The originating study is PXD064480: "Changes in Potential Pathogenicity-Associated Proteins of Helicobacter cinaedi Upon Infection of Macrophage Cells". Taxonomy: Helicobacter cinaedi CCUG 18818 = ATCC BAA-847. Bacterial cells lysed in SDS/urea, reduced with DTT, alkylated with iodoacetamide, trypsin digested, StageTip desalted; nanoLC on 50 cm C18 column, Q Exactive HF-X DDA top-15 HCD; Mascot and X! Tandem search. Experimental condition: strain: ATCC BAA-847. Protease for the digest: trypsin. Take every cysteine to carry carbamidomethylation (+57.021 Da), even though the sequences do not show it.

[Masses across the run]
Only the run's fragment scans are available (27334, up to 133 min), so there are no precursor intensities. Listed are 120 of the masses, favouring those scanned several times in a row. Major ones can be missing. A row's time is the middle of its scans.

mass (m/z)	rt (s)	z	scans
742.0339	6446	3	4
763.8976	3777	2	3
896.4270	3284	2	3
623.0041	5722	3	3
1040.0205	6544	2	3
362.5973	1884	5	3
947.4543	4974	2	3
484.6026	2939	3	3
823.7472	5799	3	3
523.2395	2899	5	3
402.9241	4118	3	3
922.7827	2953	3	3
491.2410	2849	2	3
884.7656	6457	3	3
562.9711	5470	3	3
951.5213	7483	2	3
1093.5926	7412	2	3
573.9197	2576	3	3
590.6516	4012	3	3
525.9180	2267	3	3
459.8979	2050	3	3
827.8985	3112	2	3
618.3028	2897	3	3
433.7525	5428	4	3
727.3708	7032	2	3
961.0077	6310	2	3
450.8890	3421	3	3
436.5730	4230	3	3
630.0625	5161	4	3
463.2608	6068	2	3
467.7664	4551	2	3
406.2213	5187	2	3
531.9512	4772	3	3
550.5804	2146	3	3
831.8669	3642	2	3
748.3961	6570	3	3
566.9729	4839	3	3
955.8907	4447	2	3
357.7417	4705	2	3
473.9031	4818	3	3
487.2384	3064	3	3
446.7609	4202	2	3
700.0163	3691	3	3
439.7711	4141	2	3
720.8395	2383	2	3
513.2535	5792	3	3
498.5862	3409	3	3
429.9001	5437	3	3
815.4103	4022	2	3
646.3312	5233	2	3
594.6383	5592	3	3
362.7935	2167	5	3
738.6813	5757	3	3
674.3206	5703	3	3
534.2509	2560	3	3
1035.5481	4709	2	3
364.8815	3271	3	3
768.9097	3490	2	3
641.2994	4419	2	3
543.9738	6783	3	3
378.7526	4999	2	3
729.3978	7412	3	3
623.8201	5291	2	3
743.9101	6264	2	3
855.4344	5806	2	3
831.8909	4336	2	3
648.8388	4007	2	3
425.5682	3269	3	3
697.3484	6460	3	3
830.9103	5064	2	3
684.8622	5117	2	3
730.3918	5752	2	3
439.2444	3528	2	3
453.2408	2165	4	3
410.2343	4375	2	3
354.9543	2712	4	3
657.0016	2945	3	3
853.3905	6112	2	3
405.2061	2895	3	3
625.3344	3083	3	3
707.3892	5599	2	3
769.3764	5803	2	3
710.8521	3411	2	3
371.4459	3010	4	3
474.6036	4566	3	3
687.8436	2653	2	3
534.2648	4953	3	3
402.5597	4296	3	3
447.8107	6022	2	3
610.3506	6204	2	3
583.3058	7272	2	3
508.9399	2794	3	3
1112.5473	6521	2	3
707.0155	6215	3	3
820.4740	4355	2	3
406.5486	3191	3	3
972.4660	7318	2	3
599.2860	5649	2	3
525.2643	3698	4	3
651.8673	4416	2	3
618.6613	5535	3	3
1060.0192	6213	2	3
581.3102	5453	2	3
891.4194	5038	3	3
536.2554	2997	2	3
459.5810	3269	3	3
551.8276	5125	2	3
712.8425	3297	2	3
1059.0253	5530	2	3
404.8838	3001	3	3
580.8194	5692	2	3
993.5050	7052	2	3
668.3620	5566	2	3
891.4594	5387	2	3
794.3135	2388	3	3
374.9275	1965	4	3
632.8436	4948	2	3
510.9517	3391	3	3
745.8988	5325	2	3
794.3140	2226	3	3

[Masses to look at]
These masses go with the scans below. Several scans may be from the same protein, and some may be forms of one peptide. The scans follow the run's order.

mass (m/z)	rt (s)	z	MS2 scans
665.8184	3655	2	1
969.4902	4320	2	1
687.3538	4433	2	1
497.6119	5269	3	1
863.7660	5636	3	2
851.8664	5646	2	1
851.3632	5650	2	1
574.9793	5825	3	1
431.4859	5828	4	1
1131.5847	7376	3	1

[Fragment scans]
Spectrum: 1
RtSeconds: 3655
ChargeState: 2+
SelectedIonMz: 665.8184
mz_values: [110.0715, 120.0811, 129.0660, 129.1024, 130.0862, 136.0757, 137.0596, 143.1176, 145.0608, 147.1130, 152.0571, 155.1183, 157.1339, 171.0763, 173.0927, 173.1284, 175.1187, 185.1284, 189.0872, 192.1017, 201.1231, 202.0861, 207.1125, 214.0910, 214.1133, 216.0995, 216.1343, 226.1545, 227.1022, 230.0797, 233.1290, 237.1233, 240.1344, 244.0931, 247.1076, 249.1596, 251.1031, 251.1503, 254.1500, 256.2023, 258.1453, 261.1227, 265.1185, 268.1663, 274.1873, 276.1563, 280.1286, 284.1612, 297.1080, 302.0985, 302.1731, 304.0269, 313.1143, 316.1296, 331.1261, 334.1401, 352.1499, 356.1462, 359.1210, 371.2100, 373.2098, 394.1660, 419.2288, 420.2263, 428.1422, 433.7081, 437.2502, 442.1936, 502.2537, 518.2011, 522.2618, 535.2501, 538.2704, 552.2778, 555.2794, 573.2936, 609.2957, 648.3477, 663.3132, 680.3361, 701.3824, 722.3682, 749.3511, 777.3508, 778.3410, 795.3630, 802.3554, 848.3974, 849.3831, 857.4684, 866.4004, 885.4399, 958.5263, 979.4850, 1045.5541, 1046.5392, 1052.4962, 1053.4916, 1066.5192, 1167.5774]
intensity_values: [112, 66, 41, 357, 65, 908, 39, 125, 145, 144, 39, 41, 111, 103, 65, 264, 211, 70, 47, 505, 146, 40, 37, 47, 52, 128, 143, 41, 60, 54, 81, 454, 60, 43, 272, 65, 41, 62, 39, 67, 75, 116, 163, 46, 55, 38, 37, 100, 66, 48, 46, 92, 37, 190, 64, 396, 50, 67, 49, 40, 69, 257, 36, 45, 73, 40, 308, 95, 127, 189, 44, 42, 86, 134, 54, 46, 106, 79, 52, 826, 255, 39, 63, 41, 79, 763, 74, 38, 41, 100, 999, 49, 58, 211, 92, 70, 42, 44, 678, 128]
First choice: unknown
Some peaks fit a peptide that may have been co-isolated: ATISTGVPTQDIK (2+), giving y1 147.1130, b2 173.0927, b4 373.2098, y6 701.3824, y8 857.4684, y9 958.5263, y10 1045.5541

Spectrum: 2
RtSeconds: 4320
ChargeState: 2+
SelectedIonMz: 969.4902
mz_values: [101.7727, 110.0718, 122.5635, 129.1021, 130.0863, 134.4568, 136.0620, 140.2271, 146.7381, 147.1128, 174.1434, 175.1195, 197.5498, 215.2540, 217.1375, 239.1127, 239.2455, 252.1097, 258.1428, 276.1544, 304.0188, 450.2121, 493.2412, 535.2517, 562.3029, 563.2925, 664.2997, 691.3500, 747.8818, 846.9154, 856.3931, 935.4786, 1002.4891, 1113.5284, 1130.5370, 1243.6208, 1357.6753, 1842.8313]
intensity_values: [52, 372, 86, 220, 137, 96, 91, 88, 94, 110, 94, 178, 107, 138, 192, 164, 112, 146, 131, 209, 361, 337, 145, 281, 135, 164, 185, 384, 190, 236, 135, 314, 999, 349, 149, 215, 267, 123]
First choice: MLPTHNLQPLQECVEK via the M+1 peak, probability 99%
Fragment assignments:
- immonium H, 110.0718
- y1-H2O, 129.1021
- y1-NH3, 130.0863
- y1, 147.1128
- a2, 217.1375
- TH internal, 239.1127
- HN internal, 252.1097
- y2-H2O, 258.1428
- y2, 276.1544
- y8-NH3++, 493.2412
- y4, 535.2517
- PTHNL internal, 563.2925
- y5, 664.2997
- PTHNLQ internal, 691.3500
- y12++, 747.8818
- y14++, 846.9154
- b8, 935.4786
- y8, 1002.4891
- y9-NH3, 1113.5284
- y9, 1130.5370
- y10, 1243.6208
- y11, 1357.6753

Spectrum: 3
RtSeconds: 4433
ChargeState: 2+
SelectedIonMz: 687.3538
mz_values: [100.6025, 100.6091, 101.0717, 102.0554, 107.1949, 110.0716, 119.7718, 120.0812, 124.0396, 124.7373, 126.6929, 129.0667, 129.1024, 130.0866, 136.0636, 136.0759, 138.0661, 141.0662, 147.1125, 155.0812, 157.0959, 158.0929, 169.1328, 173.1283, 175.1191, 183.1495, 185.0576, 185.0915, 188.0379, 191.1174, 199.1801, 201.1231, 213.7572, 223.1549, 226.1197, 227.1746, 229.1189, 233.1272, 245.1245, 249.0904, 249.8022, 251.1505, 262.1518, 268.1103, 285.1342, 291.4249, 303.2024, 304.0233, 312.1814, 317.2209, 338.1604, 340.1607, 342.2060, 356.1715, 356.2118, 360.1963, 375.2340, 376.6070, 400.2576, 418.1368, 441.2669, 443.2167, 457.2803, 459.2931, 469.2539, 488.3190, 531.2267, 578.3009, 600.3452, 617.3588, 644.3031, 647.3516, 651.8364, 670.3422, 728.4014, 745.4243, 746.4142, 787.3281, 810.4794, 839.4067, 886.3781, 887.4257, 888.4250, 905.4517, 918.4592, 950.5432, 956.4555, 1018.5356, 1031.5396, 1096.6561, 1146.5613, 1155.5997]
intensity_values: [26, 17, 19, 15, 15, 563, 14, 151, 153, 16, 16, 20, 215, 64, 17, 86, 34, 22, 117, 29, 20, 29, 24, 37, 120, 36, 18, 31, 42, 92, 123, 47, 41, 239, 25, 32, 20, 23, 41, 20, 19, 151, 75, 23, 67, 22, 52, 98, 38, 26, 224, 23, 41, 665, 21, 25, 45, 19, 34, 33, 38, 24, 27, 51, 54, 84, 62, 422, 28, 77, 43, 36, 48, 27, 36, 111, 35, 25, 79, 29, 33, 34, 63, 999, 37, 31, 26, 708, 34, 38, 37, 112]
First choice: AFHICQELISR, probability 99%
Fragment assignments:
- immonium Q, 101.0717
- immonium E, 102.0554
- immonium H, 110.0716
- immonium F, 120.0812
- y1-NH3, 158.0929
- IS-CO internal, 173.1283
- y1, 175.1191
- a2, 191.1174
- LI-CO internal, 199.1801
- IS internal, 201.1231
- HI-CO internal, 223.1549
- LI internal, 227.1746
- y2-NH3, 245.1245
- HI internal, 251.1505
- y2, 262.1518
- FH internal, 285.1342
- b3-H2O, 338.1604
- b3, 356.1715
- y3, 375.2340
- CQE internal, 418.1368
- b4, 469.2539
- y4, 488.3190
- ICQE internal, 531.2267
- y9++, 578.3009
- y5-NH3, 600.3452
- y5, 617.3588
- y10++, 651.8364
- y6-NH3, 728.4014
- y6, 745.4243
- b7, 886.3781
- y7-NH3, 888.4250
- y7, 905.4517
- y8, 1018.5356
- y9, 1155.5997

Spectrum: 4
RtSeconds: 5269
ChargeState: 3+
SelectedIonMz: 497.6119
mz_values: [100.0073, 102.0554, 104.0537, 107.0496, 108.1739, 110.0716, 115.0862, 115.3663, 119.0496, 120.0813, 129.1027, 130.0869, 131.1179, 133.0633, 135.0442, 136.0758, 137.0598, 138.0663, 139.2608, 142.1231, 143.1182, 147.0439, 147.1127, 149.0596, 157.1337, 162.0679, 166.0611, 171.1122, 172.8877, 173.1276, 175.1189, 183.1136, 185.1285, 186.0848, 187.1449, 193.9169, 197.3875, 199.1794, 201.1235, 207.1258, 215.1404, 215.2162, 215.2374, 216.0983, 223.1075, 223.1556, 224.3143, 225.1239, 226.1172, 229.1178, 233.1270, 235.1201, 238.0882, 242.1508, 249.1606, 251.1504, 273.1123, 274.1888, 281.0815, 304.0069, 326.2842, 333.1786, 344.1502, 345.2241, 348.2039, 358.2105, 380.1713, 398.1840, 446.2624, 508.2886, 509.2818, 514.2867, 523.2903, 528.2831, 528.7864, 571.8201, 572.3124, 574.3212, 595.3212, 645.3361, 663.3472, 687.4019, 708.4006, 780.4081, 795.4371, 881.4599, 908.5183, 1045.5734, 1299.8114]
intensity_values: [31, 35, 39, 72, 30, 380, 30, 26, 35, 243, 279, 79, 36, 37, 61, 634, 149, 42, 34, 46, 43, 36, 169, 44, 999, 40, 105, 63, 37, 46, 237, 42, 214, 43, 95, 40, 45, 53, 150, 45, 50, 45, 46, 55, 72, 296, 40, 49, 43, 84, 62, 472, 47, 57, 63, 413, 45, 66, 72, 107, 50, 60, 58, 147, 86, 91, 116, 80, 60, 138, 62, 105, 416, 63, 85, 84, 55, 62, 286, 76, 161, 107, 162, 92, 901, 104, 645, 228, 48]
First choice: AIYPHLSISYAVR via the M+1 peak, probability 99%
Fragment assignments:
- immonium H, 110.0716
- immonium Y, 136.0758
- AV-CO internal, 143.1182
- a2, 157.1337
- AV internal, 171.1122
- LS-CO internal, 173.1276
- y1, 175.1189
- LS-H2O internal, 183.1136
- b2, 185.1285
- LS internal, 201.1235
- PH-CO internal, 207.1258
- HL-CO internal, 223.1556
- PH internal, 235.1201
- HL internal, 251.1504
- y2, 274.1888
- y3, 345.2241
- PHL internal, 348.2039
- YPH internal, 398.1840
- y4, 508.2886
- y9-H2O++, 514.2867
- y9++, 523.2903
- y10++, 571.8201
- y5, 595.3212
- y6, 708.4006
- y7, 795.4371
- y8, 908.5183
- y9, 1045.5734

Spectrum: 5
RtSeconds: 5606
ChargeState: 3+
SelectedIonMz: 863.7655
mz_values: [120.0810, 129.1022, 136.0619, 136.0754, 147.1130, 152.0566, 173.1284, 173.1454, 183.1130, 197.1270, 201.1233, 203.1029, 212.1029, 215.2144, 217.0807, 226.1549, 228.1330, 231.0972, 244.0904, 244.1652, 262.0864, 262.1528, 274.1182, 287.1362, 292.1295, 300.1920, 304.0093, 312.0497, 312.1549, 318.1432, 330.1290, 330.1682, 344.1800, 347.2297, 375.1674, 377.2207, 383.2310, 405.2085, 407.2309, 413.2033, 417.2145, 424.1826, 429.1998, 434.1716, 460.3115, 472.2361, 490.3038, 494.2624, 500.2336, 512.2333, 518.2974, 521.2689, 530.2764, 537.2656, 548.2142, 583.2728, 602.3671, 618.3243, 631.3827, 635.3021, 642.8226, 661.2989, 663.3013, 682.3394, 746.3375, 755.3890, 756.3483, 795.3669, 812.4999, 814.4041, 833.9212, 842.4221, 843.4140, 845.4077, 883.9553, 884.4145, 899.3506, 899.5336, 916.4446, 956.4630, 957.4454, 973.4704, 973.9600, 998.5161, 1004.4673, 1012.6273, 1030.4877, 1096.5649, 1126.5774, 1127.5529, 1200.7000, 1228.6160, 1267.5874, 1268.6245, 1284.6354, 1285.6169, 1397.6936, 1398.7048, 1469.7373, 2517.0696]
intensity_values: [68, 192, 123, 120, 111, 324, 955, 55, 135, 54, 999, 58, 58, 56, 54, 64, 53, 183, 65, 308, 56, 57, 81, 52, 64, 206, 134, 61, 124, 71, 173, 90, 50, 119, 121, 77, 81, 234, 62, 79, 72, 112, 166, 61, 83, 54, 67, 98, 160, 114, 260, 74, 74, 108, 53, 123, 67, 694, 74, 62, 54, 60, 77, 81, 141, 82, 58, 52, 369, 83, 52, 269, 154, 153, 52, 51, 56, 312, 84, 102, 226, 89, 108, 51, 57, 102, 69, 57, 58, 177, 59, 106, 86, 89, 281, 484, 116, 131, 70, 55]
First choice: no peptide assigned
Some peaks fit a peptide that may have been co-isolated: SLVTEINM[Oxidation]GGTAIGTGINSHPNYPK (3+), giving y1 147.1130, b2 201.1233, y2 244.1652, b3 300.1920, y3 407.2309, y4 521.2689, y5 618.3243, y6 755.3890, y8 956.4630, y12 1284.6354

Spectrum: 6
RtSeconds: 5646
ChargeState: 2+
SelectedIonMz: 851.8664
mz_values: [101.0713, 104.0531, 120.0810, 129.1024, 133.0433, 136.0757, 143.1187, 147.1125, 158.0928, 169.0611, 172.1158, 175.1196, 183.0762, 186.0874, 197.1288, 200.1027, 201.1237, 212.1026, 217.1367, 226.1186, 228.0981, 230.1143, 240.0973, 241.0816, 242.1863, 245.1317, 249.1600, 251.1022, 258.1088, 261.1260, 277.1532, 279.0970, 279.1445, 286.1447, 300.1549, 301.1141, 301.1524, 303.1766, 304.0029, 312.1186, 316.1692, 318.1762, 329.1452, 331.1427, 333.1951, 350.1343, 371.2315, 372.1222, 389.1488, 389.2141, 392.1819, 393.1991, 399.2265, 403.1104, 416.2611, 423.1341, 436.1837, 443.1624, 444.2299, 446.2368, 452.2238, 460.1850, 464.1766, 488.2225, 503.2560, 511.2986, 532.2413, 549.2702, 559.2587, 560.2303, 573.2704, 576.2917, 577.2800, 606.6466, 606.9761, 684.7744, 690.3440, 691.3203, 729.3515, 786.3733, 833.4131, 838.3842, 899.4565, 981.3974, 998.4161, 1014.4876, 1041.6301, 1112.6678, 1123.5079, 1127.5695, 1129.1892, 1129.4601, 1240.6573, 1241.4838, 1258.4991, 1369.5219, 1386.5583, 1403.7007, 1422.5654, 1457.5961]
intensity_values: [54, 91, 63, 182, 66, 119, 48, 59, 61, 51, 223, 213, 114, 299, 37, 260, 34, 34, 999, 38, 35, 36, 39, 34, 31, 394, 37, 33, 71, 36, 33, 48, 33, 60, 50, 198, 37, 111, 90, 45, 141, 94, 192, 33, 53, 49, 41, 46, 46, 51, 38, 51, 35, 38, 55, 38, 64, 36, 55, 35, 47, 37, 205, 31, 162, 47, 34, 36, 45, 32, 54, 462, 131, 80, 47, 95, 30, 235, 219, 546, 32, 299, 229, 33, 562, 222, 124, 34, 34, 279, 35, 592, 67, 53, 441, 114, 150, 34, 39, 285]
First choice: MIAQEMCFDCLQR via the M+1 peak, probability 99%
Fragment assignments:
- immonium Q, 101.0713
- immonium M, 104.0531
- immonium F, 120.0810
- immonium C(cam), 133.0433
- y1-NH3, 158.0928
- y1, 175.1196
- AQ internal, 200.1027
- a2, 217.1367
- QE-CO internal, 230.1143
- QE-H2O internal, 240.0973
- b2, 245.1317
- QE internal, 258.1088
- y2, 303.1766
- b3, 316.1692
- AQE internal, 329.1452
- QEM internal, 389.1488
- y3, 416.2611
- CFD internal, 423.1341
- b4, 444.2299
- AQEM internal, 460.1850
- b5, 573.2704
- y4, 576.2917
- y10-H2O++, 684.7744
- y5, 691.3203
- y6, 838.3842
- y7-NH3, 981.3974
- y7, 998.4161
- y8, 1129.4601
- y9-NH3, 1241.4838
- y9, 1258.4991
- y10-NH3, 1369.5219
- y10, 1386.5583
- y11, 1457.5961

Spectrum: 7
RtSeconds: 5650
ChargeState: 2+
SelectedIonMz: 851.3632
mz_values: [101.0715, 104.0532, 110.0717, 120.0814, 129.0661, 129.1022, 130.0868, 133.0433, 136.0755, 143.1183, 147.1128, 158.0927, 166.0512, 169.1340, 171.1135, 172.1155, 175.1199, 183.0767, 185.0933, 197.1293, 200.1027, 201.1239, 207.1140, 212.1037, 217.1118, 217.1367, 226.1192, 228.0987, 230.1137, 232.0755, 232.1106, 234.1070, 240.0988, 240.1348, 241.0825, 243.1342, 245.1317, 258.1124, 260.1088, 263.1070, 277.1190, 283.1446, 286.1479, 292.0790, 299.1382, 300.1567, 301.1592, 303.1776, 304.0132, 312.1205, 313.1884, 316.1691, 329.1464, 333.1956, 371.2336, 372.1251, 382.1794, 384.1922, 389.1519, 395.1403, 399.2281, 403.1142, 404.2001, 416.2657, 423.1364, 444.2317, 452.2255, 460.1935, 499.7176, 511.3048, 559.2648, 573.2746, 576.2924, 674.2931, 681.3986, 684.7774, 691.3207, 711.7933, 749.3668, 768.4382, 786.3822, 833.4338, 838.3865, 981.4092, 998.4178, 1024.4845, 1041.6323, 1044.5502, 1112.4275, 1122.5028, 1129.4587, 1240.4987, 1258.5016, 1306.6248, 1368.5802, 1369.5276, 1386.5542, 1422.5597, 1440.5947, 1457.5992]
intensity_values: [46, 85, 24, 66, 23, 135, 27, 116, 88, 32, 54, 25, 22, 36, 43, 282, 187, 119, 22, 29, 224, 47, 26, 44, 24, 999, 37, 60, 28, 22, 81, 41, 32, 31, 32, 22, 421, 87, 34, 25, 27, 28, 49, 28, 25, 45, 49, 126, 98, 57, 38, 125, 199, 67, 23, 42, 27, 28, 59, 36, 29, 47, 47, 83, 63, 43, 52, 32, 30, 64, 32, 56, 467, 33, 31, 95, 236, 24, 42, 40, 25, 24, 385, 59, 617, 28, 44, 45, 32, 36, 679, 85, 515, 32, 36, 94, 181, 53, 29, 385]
First choice: MIAQEMCFDCLQR, probability 99%
Fragment assignments:
- immonium Q, 101.0715
- immonium M, 104.0532
- immonium F, 120.0814
- immonium C(cam), 133.0433
- y1-NH3, 158.0927
- y1, 175.1199
- AQ internal, 200.1027
- a2, 217.1367
- b2, 245.1317
- y2-NH3, 286.1479
- MC internal, 292.0790
- y2, 303.1776
- IAQ internal, 313.1884
- b3, 316.1691
- AQE internal, 329.1464
- QEM internal, 389.1519
- y3, 416.2657
- CFD internal, 423.1364
- b4, 444.2317
- y7++, 499.7176
- y4-NH3, 559.2648
- b5, 573.2746
- y4, 576.2924
- y5-NH3, 674.2931
- y10-H2O++, 684.7774
- y5, 691.3207
- y6, 838.3865
- y7, 998.4178
- y8-NH3, 1112.4275
- y8, 1129.4587
- y9-H2O, 1240.4987
- y9, 1258.5016
- y10-NH3, 1369.5276
- y10, 1386.5542
- y11, 1457.5992

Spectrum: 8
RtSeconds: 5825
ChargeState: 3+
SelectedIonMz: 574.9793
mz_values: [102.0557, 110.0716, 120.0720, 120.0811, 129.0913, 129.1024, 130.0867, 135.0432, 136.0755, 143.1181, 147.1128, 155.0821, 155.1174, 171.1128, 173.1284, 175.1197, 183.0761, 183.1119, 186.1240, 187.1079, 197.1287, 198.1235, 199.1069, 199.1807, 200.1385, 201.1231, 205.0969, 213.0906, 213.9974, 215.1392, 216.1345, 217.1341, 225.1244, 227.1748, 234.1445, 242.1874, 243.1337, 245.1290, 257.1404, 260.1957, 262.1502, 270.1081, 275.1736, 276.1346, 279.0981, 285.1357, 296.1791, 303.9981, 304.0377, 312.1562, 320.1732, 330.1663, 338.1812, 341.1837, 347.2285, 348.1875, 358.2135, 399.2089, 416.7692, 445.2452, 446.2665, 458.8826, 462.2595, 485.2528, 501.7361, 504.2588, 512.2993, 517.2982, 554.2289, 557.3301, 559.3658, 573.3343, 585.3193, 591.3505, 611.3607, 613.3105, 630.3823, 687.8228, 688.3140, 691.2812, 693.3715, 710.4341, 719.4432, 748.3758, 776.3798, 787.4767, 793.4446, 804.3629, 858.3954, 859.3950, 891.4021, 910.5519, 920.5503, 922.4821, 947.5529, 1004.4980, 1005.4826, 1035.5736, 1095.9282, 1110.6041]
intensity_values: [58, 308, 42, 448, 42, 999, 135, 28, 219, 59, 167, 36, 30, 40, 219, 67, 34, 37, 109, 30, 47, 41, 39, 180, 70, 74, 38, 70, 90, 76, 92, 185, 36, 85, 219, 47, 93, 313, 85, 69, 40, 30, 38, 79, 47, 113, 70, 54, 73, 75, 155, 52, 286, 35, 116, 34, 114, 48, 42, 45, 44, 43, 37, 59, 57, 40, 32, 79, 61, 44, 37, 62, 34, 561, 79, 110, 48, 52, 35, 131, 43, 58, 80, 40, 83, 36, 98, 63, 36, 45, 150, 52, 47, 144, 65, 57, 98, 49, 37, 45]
First choice: SLHFGAYDLKPFISK, probability 99%
Fragment assignments:
- immonium H, 110.0716
- immonium F, 120.0811
- y1-H2O, 129.1024
- y1-NH3, 130.0867
- immonium Y, 136.0755
- y1, 147.1128
- a2, 173.1284
- b2-H2O, 183.1119
- b2, 201.1231
- FG internal, 205.0969
- y2-H2O, 216.1345
- PF-CO internal, 217.1341
- y2, 234.1445
- LK internal, 242.1874
- b4++, 243.1337
- PF internal, 245.1290
- HF-CO internal, 257.1404
- FGA internal, 276.1346
- YD internal, 279.0981
- HF internal, 285.1357
- y5++, 296.1791
- b3-H2O, 320.1732
- b3, 338.1812
- y3, 347.2285
- PFI internal, 358.2135
- y7++, 416.7692
- PFIS internal, 445.2452
- b4, 485.2528
- y5-H2O, 573.3343
- y5, 591.3505
- b6, 613.3105
- y12++, 693.3715
- y6, 719.4432
- a7, 748.3758
- b7, 776.3798
- b8, 891.4021
- y8, 947.5529
- b9, 1004.4980
- y9, 1110.6041

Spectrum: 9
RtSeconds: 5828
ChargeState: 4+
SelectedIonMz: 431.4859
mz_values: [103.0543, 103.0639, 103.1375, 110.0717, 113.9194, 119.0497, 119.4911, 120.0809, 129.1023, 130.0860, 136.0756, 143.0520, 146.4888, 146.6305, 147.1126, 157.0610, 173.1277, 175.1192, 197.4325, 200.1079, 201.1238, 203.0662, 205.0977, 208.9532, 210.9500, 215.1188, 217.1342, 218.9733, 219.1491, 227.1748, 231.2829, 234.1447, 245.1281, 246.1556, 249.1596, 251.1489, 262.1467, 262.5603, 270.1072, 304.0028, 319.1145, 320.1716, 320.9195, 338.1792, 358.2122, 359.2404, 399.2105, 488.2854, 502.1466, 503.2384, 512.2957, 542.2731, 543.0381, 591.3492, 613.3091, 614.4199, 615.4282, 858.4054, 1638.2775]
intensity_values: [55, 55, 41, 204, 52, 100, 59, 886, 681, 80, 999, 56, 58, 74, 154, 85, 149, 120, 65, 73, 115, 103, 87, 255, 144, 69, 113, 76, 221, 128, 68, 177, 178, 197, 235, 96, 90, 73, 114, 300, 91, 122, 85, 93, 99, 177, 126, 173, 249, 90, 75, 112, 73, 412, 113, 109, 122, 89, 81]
Same neutral mass as scan 8, in a different charge state and at about the same time. Shared peaks include that scan's b2, b3, b6, y1, y2 and y5.
First choice: SLHFGAYDLKPFISK, probability 99%
Fragment assignments:
- immonium H, 110.0717
- immonium F, 120.0809
- y1-H2O, 129.1023
- y1-NH3, 130.0860
- immonium Y, 136.0756
- y1, 147.1126
- a2, 173.1277
- b2, 201.1238
- y2, 234.1447
- b3-H2O, 320.1716
- b3, 338.1792
- PFI internal, 358.2122
- b5, 542.2731
- y5, 591.3492
- b6, 613.3091

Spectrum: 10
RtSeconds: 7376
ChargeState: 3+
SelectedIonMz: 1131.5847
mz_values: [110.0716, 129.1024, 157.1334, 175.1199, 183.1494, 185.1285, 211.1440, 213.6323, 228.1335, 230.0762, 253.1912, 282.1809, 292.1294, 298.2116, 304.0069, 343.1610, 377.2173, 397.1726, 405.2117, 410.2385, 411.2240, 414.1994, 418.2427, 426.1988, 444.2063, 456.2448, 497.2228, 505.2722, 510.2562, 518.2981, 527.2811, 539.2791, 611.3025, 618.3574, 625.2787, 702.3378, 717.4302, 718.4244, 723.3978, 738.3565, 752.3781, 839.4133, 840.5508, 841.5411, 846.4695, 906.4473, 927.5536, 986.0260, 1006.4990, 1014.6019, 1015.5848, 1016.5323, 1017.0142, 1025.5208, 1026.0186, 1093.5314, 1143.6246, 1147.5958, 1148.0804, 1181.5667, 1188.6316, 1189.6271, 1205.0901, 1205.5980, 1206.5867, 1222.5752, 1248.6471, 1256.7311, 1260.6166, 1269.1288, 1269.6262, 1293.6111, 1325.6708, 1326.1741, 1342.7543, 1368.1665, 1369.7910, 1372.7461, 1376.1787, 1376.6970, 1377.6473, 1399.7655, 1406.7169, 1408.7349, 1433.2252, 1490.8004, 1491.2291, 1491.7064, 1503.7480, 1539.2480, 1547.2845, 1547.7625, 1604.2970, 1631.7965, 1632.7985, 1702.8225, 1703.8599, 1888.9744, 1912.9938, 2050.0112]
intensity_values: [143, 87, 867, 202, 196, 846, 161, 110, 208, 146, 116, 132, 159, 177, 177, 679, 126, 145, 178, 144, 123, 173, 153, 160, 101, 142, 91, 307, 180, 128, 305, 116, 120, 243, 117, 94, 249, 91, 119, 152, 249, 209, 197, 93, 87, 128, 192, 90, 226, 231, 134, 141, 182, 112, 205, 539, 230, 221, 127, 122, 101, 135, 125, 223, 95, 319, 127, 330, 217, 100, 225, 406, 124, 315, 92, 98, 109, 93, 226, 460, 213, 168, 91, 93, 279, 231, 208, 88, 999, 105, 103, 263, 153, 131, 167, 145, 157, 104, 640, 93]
First choice: AIINDLTLQ[Deamidated]DMLHPLAQPLAESCEVLSSGVR via the M+1 peak, probability 75% / AIINDLTLQDMLHPLAQPLAESCEVLSSGVR via the M+2 peak, probability 10%
A deamidated peptide is hard to tell from a heavier isotope of the unmodified one.
Fragment assignments (best match):
- immonium H, 110.0716
- a2, 157.1334
- y1, 175.1199
- PL-CO internal, 183.1494
- b2, 185.1285
- PL internal, 211.1440
- IN internal, 228.1335
- ND internal, 230.0762
- PLA internal, 282.1809
- b3, 298.2116
- IND internal, 343.1610
- PLAQ internal, 410.2385
- PLAE internal, 411.2240
- y4, 418.2427
- NDLT internal, 444.2063
- IIND internal, 456.2448
- y5, 505.2722
- b5-NH3, 510.2562
- b5, 527.2811
- y6, 618.3574
- y7, 717.4302
- b7-H2O, 723.3978
- y14++, 752.3781
- y8, 846.4695
- y9, 1006.4990
- y19-H2O++, 1016.5323
- y19-NH3++, 1017.0142
- y19++, 1025.5208
- y19++ isotope, 1026.0186
- y10, 1093.5314
- y21++, 1147.5958
- y22++, 1205.0901
- y22++ isotope, 1205.5980
- y11, 1222.5752
- y23-H2O++, 1260.6166
- y23++, 1269.6262
- y12, 1293.6111
- b12-NH3, 1325.6708
- y24++, 1326.1741
- y25-NH3++, 1368.1665
- y25++, 1376.6970
- y13, 1406.7169
- y26++, 1433.2252
- y14, 1503.7480
- y28-NH3++, 1539.2480
- y28++, 1547.7625
- y29++, 1604.2970
- y15, 1631.7965
- y15 isotope, 1632.7985
- y16, 1702.8225
- b17, 1888.9744
- y18, 1912.9938
- y19, 2050.0112

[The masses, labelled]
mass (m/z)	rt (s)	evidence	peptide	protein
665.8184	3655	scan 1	unassigned	-
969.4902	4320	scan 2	MLPTHNLQPLQECVEK via the M+1 peak	Damage-control phosphatase ARMT1-like metal-binding domain-containing protein (A0AAI8MLX6)
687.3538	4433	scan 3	AFHICQELISR	Damage-control phosphatase ARMT1-like metal-binding domain-containing protein (A0AAI8MLX6)
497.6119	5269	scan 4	AIYPHLSISYAVR via the M+1 peak	Damage-control phosphatase ARMT1-like metal-binding domain-containing protein (A0AAI8MLX6)
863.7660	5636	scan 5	unassigned	-
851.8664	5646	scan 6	MIAQEMCFDCLQR via the M+1 peak	Damage-control phosphatase ARMT1-like metal-binding domain-containing protein (A0AAI8MLX6)
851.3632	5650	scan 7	MIAQEMCFDCLQR	Damage-control phosphatase ARMT1-like metal-binding domain-containing protein (A0AAI8MLX6)
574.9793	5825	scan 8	SLHFGAYDLKPFISK	Damage-control phosphatase ARMT1-like metal-binding domain-containing protein (A0AAI8MLX6)
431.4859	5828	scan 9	SLHFGAYDLKPFISK	Damage-control phosphatase ARMT1-like metal-binding domain-containing protein (A0AAI8MLX6)
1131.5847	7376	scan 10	AIINDLTLQ[Deamidated]DMLHPLAQPLAESCEVLSSGVR via the M+1 peak (uncertain)	Damage-control phosphatase ARMT1-like metal-binding domain-containing protein (A0AAI8MLX6)

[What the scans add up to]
- Scans 2, 3, 4, 6, 7, 8, 9 and 10: 6 peptides of Damage-control phosphatase ARMT1-like metal-binding domain-containing protein (HCBAA847_0419, A0AAI8MLX6). These scans cover residues 1-13, 21-36, 89-99, 157-171, 200-212 and 215-245 of its 320 residues.